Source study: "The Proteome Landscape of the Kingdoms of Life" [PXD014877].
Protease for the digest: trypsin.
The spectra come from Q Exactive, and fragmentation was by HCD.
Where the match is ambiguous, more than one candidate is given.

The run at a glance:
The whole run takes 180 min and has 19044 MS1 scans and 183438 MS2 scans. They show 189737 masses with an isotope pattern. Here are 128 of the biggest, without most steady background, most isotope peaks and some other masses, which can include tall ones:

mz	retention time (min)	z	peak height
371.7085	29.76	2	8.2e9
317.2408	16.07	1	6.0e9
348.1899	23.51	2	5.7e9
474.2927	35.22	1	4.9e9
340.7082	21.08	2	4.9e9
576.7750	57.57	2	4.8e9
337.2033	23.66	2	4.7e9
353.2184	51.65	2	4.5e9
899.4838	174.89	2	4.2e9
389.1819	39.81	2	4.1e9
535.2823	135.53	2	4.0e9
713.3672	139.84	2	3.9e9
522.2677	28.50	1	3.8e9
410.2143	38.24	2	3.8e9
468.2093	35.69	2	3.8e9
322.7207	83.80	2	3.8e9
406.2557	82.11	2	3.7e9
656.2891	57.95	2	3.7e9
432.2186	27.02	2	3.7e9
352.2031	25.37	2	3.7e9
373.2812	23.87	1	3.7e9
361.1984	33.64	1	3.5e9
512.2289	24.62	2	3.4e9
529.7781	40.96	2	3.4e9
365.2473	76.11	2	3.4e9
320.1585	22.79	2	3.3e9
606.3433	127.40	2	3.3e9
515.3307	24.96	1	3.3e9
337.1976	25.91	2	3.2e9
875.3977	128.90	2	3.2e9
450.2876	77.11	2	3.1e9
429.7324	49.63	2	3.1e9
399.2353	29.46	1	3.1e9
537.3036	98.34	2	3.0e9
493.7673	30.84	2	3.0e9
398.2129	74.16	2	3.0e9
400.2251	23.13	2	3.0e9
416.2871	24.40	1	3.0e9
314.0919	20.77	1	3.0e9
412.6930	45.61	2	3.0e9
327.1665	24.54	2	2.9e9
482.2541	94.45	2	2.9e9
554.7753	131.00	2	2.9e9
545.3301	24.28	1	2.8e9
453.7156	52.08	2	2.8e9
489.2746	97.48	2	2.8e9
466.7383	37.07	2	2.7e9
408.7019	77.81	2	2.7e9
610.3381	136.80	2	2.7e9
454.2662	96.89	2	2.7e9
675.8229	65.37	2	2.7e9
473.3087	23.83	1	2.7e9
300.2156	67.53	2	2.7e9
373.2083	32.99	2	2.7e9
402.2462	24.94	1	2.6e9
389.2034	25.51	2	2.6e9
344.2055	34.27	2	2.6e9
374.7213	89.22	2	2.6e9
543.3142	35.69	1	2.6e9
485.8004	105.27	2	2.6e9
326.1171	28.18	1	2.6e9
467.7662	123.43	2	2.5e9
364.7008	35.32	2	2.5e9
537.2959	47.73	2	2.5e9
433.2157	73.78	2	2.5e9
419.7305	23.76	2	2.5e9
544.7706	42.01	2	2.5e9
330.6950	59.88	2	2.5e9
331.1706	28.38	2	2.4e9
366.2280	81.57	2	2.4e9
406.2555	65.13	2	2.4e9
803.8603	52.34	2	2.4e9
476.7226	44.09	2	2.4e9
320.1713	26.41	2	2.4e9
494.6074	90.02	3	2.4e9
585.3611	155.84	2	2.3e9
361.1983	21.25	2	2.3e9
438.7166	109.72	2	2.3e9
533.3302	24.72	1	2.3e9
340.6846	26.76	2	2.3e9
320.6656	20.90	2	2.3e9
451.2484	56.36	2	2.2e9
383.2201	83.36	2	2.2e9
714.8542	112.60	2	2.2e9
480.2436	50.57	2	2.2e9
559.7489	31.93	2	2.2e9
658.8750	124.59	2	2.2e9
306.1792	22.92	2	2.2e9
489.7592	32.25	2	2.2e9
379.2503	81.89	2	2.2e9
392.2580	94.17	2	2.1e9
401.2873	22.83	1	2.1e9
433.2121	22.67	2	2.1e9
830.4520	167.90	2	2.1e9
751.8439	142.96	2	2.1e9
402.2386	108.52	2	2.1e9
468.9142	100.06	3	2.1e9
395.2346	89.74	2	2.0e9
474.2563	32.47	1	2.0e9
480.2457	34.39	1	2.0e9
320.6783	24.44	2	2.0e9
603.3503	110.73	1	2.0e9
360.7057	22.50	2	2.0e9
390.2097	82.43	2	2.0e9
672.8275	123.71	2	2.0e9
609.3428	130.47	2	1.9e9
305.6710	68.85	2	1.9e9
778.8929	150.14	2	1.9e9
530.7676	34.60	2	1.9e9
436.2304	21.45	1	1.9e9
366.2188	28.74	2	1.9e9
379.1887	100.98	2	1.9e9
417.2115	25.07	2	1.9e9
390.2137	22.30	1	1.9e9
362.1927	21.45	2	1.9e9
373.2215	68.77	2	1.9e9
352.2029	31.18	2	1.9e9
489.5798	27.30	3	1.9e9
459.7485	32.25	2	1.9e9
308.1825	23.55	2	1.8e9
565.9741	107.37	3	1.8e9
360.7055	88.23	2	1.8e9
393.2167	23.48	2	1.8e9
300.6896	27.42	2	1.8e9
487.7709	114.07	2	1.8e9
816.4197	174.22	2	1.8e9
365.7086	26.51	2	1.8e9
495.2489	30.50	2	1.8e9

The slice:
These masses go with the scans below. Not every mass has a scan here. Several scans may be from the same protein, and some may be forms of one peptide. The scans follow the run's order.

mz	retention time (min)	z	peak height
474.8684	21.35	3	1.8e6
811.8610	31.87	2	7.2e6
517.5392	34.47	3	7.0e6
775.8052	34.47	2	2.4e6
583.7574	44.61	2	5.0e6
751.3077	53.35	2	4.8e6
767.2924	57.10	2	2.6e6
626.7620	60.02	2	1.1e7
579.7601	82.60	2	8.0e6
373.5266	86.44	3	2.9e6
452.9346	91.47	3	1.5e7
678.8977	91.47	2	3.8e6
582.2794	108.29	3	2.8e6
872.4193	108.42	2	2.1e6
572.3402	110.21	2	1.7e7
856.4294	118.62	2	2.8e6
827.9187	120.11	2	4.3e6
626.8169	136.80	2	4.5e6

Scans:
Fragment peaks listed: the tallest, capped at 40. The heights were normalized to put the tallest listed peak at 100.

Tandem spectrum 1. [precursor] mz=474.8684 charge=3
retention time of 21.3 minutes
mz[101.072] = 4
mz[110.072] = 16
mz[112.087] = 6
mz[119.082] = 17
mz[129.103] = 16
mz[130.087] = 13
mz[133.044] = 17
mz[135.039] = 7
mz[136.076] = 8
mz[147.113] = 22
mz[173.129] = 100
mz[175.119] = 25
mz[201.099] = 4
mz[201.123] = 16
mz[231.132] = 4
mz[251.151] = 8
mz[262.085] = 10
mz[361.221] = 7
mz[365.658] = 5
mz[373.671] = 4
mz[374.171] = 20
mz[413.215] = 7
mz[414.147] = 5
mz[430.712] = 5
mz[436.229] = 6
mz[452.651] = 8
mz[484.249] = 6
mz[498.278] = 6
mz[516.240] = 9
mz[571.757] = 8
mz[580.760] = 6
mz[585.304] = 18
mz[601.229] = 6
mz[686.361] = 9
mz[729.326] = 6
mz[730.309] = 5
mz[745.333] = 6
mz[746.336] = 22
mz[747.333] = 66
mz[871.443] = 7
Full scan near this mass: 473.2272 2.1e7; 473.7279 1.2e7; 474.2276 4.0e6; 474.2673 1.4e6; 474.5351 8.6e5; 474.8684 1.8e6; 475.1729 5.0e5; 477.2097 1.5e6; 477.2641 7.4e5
First choice: TC[+57.0215]EC[+57.0215]GQTSHSVR via the M+1 peak [0.99]
Source protein: Transcriptional repressor NF-X1 (NFX1, A0A8V0XXS0)
Peak labels:
175.119 y1
374.171 internal-GQTS
585.304 y5
133.044 imm. C(cam)
110.072 imm. H
262.085 b2
516.240 y9 2+
686.361 y6
571.757 y10-H2O 2+
871.443 y8
361.221 y3
436.229 y8 2+
112.087 imm. R-NH3
580.760 y10 2+
498.278 y4
101.072 imm. Q

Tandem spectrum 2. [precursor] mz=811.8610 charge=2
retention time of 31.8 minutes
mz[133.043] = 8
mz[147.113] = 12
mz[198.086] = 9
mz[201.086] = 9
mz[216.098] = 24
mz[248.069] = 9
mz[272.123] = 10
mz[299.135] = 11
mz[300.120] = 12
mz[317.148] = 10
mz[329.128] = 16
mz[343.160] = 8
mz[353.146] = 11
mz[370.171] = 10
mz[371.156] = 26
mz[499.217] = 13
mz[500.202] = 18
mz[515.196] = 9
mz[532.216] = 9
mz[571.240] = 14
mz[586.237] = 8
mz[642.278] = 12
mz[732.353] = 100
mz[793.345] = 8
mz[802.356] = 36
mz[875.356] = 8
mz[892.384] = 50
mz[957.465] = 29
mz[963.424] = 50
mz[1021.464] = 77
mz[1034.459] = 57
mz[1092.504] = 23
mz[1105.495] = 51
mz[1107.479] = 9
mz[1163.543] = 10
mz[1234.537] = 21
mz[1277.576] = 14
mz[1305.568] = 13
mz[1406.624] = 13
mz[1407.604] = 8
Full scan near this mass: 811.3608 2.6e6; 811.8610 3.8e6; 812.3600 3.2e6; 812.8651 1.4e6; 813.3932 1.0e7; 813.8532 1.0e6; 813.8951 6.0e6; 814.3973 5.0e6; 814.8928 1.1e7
First choice: QSTAEAAAC[+57.0215]PGSSDAAK via the M+1 peak [0.99]
Source protein: Transcriptional repressor NF-X1 (NFX1, A0A8V0XXS0)
Peak labels:
732.353 y8
1034.459 y11
1105.495 y12
963.424 y10
892.384 y9
802.356 precursor-H2O 2+
371.156 b4-NH3
216.098 b2
1234.537 y13
500.202 b5-NH3
329.128 internal-AC[+57.0215]P
571.240 b6-NH3
1305.568 y14
499.217 b5-H2O
1406.624 y15
147.113 y1
300.120 b3-NH3
642.278 b7-NH3
299.135 b3-H2O
317.148 b3
370.171 b4-H2O
272.123 internal-AEA
201.086 internal-AE
198.086 b2-H2O
875.356 y9-NH3
133.043 imm. C(cam)
343.160 internal-AEAA

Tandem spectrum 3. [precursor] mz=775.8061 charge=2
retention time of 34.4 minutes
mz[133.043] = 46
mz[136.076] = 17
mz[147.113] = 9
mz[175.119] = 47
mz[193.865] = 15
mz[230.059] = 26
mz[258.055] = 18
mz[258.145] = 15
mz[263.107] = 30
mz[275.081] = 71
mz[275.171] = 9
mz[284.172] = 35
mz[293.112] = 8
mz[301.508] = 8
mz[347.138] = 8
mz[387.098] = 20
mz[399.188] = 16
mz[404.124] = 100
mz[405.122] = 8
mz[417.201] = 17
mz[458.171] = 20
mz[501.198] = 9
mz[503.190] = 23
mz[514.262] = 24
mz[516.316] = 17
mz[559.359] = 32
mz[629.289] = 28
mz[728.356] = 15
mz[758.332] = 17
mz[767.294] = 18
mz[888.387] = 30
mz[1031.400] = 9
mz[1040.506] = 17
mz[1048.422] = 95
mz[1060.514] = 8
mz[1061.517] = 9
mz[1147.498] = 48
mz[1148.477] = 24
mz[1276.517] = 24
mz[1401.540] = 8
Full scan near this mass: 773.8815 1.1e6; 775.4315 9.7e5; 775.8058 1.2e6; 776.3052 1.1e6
First choice: C[+57.0215]NEVC[+57.0215]C[+57.0215]VDTEHK [0.99]
Source protein: Transcriptional repressor NF-X1 (NFX1, A0A8V0XXS0)
Peak labels:
404.124 b3
1048.422 y8
275.081 b2
1147.498 y9
133.043 a1
284.172 y2
888.387 y7
629.289 y5
514.262 y4
503.190 b4
387.098 b3-NH3
258.055 b2-NH3
767.294 precursor-NH3 2+
728.356 y6
147.113 y1
1031.400 y8-NH3

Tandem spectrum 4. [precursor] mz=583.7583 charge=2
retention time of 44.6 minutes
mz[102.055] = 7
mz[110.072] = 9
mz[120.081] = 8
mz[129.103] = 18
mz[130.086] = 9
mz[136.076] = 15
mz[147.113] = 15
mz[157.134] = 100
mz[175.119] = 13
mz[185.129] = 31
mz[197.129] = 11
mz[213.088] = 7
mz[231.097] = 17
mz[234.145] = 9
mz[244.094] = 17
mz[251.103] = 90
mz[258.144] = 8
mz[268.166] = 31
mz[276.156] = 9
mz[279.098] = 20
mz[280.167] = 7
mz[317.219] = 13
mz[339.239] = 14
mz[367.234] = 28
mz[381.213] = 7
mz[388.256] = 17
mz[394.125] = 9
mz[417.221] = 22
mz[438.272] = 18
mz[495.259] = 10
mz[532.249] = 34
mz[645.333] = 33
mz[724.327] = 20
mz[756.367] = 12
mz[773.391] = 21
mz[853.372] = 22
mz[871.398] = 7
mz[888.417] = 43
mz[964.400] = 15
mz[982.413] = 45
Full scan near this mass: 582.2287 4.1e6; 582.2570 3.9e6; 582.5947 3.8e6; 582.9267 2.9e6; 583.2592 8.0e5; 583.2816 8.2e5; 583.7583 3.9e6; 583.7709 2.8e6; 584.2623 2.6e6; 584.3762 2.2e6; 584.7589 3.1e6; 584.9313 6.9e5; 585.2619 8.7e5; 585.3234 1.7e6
First choice: DYDQLDNQR [0.99]
Source protein: Eukaryotic elongation factor 2 kinase (EEF2K, A0A8V0Z243)
Peak labels:
251.103 a2
888.417 y7
532.249 y4
645.333 y5
417.221 y3
773.391 y6
279.098 b2
136.076 imm. Y
175.119 y1
756.367 y6-NH3
394.125 b3
871.398 y7-NH3

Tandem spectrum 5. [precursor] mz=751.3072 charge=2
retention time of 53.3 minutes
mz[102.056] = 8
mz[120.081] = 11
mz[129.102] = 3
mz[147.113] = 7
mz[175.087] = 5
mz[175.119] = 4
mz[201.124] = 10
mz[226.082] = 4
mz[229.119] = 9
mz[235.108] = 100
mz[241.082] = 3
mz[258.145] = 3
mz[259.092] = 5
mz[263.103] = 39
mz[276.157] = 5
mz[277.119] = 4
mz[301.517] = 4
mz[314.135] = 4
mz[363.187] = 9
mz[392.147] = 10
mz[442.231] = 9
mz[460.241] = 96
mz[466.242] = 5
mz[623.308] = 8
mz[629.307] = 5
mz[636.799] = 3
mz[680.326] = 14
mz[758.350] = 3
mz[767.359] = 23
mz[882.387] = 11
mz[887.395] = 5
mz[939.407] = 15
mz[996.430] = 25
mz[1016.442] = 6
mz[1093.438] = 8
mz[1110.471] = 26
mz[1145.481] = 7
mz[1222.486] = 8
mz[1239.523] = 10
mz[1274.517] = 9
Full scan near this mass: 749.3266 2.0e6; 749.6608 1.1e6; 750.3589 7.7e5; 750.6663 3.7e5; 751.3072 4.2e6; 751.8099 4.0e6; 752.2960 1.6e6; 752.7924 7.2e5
First choice: DFENGGDSGYPSEK [0.99]
Source protein: Eukaryotic elongation factor 2 kinase (EEF2K, A0A8V0Z243)
Peak labels:
235.108 a2
460.241 y4
263.103 b2
1110.471 y11
996.430 y10
767.359 y7
939.407 y9
680.326 y6
120.081 imm. F
882.387 y8
392.147 b3
1239.523 y12
363.187 y3
442.231 y4-H2O
1222.486 y12-NH3
1093.438 y11-NH3
623.308 y5
102.056 imm. E
147.113 y1
276.157 y2
277.119 internal-FE
314.135 internal-PSE
129.102 y1-H2O
258.145 y2-H2O
Likely also present: VEEEEEEYGYAR (2+, m/z 751.82): y1 175.119, b2 229.119, y4 466.242, y5 629.307, y6 758.350, y7 887.395, y8 1016.442, y9 1145.481, y10 1274.517

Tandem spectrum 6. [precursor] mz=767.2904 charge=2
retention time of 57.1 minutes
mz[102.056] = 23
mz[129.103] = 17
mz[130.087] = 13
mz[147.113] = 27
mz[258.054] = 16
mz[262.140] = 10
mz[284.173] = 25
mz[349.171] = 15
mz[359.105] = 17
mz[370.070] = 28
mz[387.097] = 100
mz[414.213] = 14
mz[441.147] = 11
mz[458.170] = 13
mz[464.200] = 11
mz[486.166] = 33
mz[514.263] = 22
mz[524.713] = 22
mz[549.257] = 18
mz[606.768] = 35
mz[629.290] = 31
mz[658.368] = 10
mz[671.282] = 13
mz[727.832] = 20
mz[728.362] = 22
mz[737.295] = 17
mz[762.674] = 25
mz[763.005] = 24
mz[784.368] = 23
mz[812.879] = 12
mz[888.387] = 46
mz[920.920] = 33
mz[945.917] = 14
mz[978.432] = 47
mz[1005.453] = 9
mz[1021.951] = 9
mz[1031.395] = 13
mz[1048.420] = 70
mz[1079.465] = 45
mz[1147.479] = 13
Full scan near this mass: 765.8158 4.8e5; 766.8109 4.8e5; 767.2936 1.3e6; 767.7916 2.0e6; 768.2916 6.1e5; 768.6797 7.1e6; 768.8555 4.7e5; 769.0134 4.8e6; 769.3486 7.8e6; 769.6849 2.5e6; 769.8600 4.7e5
Relative to scan 3, the neutral mass is about 17.03 Da lighter. Shared peaks include that scan's y1, y2, y4, y5, y6, y7, y8 and y9. Moved by the same mass: scan 3's b2 to 258.054, b3 to 387.097, b4 to 486.166.
First choice: C[+39.9949]NEVC[+57.0215]C[+57.0215]VDTEHK [0.75] or something else [0.25]
Source protein: Transcriptional repressor NF-X1 (NFX1, A0A8V0XXS0), if the peptide is right
Peak labels:
387.097 b3
1048.420 y8
888.387 y7
486.166 b4
629.290 y5
370.070 b3-NH3
147.113 y1
284.173 y2
102.056 imm. E
728.362 y6
524.713 y8 2+
514.263 y4
129.103 y1-H2O
359.105 a3
258.054 b2
130.087 y1-NH3
1031.395 y8-NH3
1147.479 y9
458.170 a4

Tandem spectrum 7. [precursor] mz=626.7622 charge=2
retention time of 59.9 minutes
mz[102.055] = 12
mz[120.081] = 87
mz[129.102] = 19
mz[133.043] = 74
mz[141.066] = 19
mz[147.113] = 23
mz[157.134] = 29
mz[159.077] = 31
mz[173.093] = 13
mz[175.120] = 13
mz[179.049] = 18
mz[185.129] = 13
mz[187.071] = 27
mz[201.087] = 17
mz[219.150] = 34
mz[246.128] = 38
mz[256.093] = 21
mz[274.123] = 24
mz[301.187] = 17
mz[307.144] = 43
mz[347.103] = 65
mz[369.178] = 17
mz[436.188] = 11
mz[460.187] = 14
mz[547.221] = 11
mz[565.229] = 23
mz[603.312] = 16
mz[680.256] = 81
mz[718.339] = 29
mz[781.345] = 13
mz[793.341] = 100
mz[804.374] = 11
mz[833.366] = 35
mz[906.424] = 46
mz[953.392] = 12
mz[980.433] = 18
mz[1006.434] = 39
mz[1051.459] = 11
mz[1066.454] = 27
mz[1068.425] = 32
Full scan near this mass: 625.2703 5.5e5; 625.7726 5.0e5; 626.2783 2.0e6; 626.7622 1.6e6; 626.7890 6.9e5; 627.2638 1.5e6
First choice: GEC[+57.0215]LIDEEC[+57.0215]K [0.99]
Source protein: Transcriptional repressor NF-X1 (NFX1, A0A8V0XXS0)
Peak labels:
793.341 y6
680.256 y5
133.043 imm. C(cam)
347.103 b3
906.424 y7
307.144 y2
246.128 internal-C[+57.0215]L-CO
159.077 a2
187.071 b2
1066.454 y8
274.123 internal-C[+57.0215]L
565.229 y4
147.113 y1
129.102 y1-H2O
460.187 b4
102.055 imm. E
436.188 y3
547.221 y4-H2O
Likely also present: EAAFDDAVEER (2+, m/z 626.28): y1 175.120, b2 201.087, y5 603.312, y6 718.339, y7 833.366, y8 980.433

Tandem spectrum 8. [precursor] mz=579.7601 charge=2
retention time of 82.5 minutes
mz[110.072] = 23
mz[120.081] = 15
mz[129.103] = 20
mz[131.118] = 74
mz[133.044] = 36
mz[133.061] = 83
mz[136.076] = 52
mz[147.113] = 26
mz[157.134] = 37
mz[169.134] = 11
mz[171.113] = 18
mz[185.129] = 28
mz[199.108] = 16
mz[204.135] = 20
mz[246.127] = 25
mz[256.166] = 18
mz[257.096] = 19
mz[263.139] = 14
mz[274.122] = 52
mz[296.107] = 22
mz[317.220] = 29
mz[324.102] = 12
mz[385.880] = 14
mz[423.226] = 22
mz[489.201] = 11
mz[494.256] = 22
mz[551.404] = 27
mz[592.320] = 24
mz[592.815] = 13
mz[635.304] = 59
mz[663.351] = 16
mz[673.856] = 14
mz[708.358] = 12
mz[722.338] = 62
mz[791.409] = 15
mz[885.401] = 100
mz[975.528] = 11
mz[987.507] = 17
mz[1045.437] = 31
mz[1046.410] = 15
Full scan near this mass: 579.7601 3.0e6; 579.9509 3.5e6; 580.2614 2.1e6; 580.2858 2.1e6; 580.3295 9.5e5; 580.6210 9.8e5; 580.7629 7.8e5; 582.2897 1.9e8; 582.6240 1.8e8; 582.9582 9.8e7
First choice: LC[+57.0215]YSPDFEK [0.75] or IC[+57.0215]YSPDFEK [0.25]
These differ only by I and L, which have the same mass.
Source protein: Glutathione S-transferase 2 (GSTM2, P20136) (or a close relative)
Peak labels under the best match:
885.401 y7
722.338 y6
635.304 y5
274.122 b2
136.076 imm. Y
133.044 imm. C(cam)
1045.437 y8
147.113 y1
246.127 a2
423.226 y3
129.103 y1-H2O
120.081 imm. F
489.201 internal-PDFE

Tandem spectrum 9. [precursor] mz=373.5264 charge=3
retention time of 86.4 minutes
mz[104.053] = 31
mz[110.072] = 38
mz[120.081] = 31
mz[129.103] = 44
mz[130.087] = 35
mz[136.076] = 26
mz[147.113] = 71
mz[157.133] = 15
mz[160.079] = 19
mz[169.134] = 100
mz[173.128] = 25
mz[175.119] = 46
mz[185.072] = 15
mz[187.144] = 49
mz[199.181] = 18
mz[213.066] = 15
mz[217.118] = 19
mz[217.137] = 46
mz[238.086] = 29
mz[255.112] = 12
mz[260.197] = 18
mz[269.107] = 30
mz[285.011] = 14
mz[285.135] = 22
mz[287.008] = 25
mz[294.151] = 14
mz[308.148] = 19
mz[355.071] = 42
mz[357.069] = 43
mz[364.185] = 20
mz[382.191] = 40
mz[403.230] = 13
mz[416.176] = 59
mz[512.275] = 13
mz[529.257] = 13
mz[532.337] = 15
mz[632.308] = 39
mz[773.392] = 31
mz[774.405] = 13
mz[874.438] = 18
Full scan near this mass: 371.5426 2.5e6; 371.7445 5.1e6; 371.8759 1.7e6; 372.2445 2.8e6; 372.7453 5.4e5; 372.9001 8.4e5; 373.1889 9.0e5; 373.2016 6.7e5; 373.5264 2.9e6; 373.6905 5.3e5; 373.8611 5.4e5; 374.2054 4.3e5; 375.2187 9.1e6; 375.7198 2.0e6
First choice: LMTGGFHLDK [0.80] or something else [0.20]
Source protein: Eukaryotic elongation factor 2 kinase (EEF2K, A0A8V0Z243), if the peptide is right
Peak labels:
147.113 y1
217.137 a2
129.103 y1-H2O
110.072 imm. H
130.087 y1-NH3
120.081 imm. F
773.392 y7
104.053 imm. M
874.438 y8
512.275 y4

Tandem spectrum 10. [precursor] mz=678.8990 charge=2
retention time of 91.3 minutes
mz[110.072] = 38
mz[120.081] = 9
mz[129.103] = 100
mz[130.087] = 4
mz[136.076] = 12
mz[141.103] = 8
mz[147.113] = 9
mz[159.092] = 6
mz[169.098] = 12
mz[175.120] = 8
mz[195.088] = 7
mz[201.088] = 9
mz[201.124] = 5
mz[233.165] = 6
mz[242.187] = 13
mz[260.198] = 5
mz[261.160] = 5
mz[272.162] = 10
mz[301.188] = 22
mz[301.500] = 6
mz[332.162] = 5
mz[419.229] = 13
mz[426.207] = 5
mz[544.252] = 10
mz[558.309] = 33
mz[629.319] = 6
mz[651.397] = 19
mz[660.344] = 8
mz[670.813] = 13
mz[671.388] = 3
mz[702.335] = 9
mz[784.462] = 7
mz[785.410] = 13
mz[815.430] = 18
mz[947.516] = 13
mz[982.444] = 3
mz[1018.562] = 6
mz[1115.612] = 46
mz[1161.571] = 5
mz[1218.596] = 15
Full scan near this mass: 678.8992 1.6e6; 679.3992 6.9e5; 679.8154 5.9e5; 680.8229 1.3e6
First choice: LKPAYLEQLPGK [0.95]
Source protein: Glutathione S-transferase 2 (GSTM2, P20136)
Peak labels:
129.103 y1-H2O
1115.612 y10
558.309 y10 2+
301.188 y3
947.516 y8
242.187 b2
136.076 imm. Y
147.113 y1
784.462 y7
1018.562 y9
332.162 internal-PAY
130.087 y1-NH3

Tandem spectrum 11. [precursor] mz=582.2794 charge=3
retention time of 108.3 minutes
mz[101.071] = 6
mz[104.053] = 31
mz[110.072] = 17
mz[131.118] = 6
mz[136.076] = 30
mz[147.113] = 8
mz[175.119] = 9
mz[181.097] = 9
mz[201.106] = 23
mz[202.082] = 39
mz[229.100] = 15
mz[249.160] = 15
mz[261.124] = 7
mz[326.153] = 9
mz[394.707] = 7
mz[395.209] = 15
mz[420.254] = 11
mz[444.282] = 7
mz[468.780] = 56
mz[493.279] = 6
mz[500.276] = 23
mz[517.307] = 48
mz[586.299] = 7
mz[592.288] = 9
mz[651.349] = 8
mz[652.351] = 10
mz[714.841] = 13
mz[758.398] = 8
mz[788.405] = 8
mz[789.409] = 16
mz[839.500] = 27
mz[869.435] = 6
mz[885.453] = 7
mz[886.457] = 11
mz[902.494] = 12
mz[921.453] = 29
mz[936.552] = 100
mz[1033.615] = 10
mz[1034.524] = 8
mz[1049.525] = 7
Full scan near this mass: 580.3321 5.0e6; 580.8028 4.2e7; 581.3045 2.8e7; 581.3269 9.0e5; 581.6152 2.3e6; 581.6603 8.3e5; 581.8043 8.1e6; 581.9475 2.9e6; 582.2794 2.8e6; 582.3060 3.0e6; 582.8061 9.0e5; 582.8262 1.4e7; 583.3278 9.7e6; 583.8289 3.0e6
First choice: SNIPC[+57.0215]HLTDISC[+57.0215]GLR via the M+2 peak [0.75] or SN[+0.9840]IPC[+57.0215]HLTDISC[+57.0215]GLR via the M+1 peak [0.15]
The extra dalton could be deamidation or an isotope peak.
Source protein: Transcriptional repressor NF-X1 (NFX1, A0A8V0XXS0)
Peak labels under the best match:
202.082 b2
921.453 y8
110.072 imm. H
714.841 y12 2+
175.119 y1
592.288 y5
1034.524 y9
586.299 y10 2+

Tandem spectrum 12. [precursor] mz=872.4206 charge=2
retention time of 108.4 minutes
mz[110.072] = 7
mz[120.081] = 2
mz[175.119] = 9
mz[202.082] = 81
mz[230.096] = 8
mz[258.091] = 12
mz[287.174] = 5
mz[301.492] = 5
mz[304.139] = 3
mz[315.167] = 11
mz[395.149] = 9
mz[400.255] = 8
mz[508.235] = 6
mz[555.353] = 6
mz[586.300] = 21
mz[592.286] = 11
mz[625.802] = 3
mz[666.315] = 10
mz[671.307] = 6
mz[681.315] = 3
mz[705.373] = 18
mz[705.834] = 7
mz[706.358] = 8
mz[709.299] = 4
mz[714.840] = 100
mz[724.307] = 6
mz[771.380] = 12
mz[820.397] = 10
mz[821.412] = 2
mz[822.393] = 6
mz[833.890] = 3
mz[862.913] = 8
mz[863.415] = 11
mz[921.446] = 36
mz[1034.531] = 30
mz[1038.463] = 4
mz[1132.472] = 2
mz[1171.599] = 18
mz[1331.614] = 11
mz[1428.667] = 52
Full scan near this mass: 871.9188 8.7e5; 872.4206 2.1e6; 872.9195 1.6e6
First choice: SNIPC[+57.0215]HLTDISC[+57.0215]GLR via the M+1 peak [0.99]
Source protein: Transcriptional repressor NF-X1 (NFX1, A0A8V0XXS0)
Peak labels:
714.840 y12 2+
202.082 b2
1428.667 y12
921.446 y8
1034.531 y9
586.300 y10 2+
1171.599 y10
705.373 y6
258.091 internal-PC[+57.0215]
771.380 y13 2+
1331.614 y11
592.286 y5
863.415 precursor-NH3 2+
315.167 b3
820.397 y7
666.315 y11 2+
395.149 internal-PC[+57.0215]H
175.119 y1
862.913 precursor-H2O 2+
230.096 internal-PC[+57.0215]-CO
110.072 imm. H
705.834 y12-H2O 2+
822.393 b7
508.235 internal-IPC[+57.0215]H
724.307 internal-PC[+57.0215]HLTD
287.174 a3
1038.463 b9

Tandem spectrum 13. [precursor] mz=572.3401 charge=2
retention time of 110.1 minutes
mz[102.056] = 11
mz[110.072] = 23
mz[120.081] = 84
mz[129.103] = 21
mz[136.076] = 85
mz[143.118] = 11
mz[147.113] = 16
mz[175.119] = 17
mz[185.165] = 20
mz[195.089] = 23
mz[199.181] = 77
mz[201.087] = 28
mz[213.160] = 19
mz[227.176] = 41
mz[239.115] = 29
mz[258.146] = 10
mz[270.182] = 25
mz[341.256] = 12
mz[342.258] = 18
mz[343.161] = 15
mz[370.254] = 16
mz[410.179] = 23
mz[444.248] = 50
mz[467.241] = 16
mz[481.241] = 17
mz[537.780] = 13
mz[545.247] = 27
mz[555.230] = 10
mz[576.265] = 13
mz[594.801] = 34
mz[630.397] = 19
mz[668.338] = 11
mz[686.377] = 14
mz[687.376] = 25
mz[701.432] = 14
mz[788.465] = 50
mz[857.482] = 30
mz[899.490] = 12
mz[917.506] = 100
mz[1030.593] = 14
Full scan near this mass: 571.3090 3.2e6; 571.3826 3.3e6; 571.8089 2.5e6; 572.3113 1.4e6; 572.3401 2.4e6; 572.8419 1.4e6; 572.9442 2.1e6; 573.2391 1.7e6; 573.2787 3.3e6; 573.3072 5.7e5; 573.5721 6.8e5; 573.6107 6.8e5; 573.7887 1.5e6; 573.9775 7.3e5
First choice: LLESAQTILR [0.99]
Source protein: Eukaryotic elongation factor 2 kinase (EEF2K, A0A8V0Z243)
Peak labels:
917.506 y8
199.181 a2
788.465 y7
227.176 b2
630.397 y5
175.119 y1
701.432 y6
1030.593 y9
899.490 y8-H2O
102.056 imm. E

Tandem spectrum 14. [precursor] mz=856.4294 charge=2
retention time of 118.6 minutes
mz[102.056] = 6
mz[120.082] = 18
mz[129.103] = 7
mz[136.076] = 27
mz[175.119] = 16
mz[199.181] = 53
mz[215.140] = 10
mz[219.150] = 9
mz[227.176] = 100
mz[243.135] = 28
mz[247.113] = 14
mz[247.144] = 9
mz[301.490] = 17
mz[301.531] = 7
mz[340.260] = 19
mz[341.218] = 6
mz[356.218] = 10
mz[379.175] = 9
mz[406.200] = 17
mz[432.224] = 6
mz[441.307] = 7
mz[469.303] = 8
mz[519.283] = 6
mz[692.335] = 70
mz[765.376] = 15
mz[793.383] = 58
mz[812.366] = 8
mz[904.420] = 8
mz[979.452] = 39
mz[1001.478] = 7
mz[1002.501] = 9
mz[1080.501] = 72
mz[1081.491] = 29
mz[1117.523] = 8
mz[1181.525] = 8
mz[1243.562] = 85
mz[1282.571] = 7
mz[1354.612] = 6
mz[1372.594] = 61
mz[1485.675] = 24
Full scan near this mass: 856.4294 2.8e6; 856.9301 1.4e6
First choice: LLLEYTE[+57.0215]TPYQER [0.90]
Source protein: Glutathione S-transferase 2 (GSTM2, P20136)
Peak labels:
227.176 b2
1243.562 y9
1080.501 y8
692.335 y5
1372.594 y10
793.383 y6
199.181 a2
979.452 y7
243.135 internal-LE
136.076 imm. Y
1485.675 y11
340.260 b3
406.200 internal-LEY
175.119 y1
356.218 internal-LLE
215.140 internal-LE-CO
1002.501 b8-H2O
469.303 b4
441.307 a4
1354.612 y10-H2O
519.283 internal-LLEY
102.056 imm. E
432.224 y3

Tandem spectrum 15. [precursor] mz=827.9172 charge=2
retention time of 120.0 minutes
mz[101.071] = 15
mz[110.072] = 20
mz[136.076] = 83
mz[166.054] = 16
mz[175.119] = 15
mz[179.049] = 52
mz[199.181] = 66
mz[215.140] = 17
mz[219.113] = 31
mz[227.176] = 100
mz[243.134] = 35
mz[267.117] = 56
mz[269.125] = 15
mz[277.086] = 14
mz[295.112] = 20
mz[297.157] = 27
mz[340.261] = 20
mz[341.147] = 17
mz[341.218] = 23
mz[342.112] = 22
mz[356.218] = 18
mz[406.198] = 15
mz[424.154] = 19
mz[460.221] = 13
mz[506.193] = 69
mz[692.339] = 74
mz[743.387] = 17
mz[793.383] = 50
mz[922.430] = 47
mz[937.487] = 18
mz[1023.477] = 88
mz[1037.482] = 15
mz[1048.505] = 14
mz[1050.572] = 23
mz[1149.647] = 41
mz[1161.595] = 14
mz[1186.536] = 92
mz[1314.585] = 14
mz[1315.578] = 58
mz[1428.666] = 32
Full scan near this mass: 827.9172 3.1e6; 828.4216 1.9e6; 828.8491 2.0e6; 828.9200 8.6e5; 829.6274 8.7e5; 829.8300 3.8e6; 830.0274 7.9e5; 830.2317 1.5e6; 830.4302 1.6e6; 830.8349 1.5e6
Compared with scan 14, this peptide measures about 57.02 Da lighter. Recurring here: scan 14's b2, b3, y1, y5 and y6. Shifted by that mass: that scan's y7 to 922.430, y8 to 1023.477, y9 to 1186.536, y10 to 1315.578, y11 to 1428.666.
First choice: LLLEYTETPYQER [0.99]
Source protein: Glutathione S-transferase 2 (GSTM2, P20136)
Peak labels:
227.176 b2
1186.536 y9
1023.477 y8
136.076 imm. Y
692.339 y5
199.181 a2
1315.578 y10
793.383 y6
922.430 y7
243.134 internal-LE
1428.666 y11
340.261 b3
356.218 internal-LLE
215.140 internal-LE-CO
175.119 y1
406.198 internal-LEY
101.071 imm. Q

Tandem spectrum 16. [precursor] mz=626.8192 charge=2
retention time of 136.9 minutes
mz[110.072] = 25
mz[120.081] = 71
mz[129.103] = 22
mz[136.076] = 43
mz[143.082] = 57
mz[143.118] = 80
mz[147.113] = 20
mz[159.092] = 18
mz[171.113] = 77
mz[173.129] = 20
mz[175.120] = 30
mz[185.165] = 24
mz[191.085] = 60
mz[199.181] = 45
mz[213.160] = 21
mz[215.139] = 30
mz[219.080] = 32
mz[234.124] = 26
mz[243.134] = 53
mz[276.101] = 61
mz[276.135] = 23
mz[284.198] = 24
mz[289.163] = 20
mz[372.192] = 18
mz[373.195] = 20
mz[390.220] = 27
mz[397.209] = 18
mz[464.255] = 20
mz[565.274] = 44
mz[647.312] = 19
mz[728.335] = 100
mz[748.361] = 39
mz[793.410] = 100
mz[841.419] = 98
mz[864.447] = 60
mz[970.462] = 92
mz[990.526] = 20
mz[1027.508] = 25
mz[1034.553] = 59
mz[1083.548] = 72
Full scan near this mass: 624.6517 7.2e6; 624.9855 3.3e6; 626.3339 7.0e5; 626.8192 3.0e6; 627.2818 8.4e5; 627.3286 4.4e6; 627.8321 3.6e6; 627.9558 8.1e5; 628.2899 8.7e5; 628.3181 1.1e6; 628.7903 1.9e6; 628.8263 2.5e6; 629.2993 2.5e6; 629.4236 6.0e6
First choice: SMGLAPFDLSSK [0.90]
Source protein: Eukaryotic elongation factor 2 kinase (EEF2K, A0A8V0Z243)
Peak labels:
793.410 y7
120.081 imm. F
276.101 b3
864.447 y8
191.085 a2
1034.553 y10
219.080 b2
129.103 y1-H2O
147.113 y1
397.209 y7 2+

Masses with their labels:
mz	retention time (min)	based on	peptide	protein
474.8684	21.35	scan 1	TC[+57.0215]EC[+57.0215]GQTSHSVR via the M+1 peak	NFX1
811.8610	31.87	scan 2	QSTAEAAAC[+57.0215]PGSSDAAK via the M+1 peak	NFX1
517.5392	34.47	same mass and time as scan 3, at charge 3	C[+57.0215]NEVC[+57.0215]C[+57.0215]VDTEHK	NFX1
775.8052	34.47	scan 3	C[+57.0215]NEVC[+57.0215]C[+57.0215]VDTEHK	NFX1
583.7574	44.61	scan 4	DYDQLDNQR	EEF2K
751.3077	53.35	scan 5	DFENGGDSGYPSEK	EEF2K
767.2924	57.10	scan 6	C[+39.9949]NEVC[+57.0215]C[+57.0215]VDTEHK (uncertain)	NFX1, if the peptide is right
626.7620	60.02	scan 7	GEC[+57.0215]LIDEEC[+57.0215]K	NFX1
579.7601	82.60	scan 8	LC[+57.0215]YSPDFEK (I or L uncertain)	GSTM2 (or a close relative)
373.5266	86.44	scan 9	LMTGGFHLDK (uncertain)	EEF2K, if the peptide is right
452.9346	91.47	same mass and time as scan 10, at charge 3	LKPAYLEQLPGK	GSTM2
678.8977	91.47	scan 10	LKPAYLEQLPGK	GSTM2
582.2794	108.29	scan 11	SNIPC[+57.0215]HLTDISC[+57.0215]GLR via the M+2 peak (uncertain)	NFX1
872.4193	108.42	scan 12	SNIPC[+57.0215]HLTDISC[+57.0215]GLR via the M+1 peak	NFX1
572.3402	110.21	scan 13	LLESAQTILR	EEF2K
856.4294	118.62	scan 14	LLLEYTE[+57.0215]TPYQER	GSTM2
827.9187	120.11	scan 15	LLLEYTETPYQER	GSTM2
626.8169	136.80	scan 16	SMGLAPFDLSSK	EEF2K

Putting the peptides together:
- Scans 1, 2, 3, 7, 11 and 12: 5 peptides of Transcriptional repressor NF-X1 (NFX1, A0A8V0XXS0). These scans cover residues 153-169, 523-534, 747-758, 859-873 and 892-901 of its 1168 residues. Scan 6 may belong here too.
- Scans 4, 5, 13 and 16: 4 peptides of Eukaryotic elongation factor 2 kinase (EEF2K, A0A8V0Z243). These scans cover residues 337-348, 359-368 and 442-464 of its 742 residues. Scan 9 may belong here too.
- Scans 8, 10, 14 and 15: 3 peptides of Glutathione S-transferase 2 (GSTM2, P20136). These scans cover residues 19-31 and 114-134 of its 220 residues. 1 of the peptides could also come from a close relative.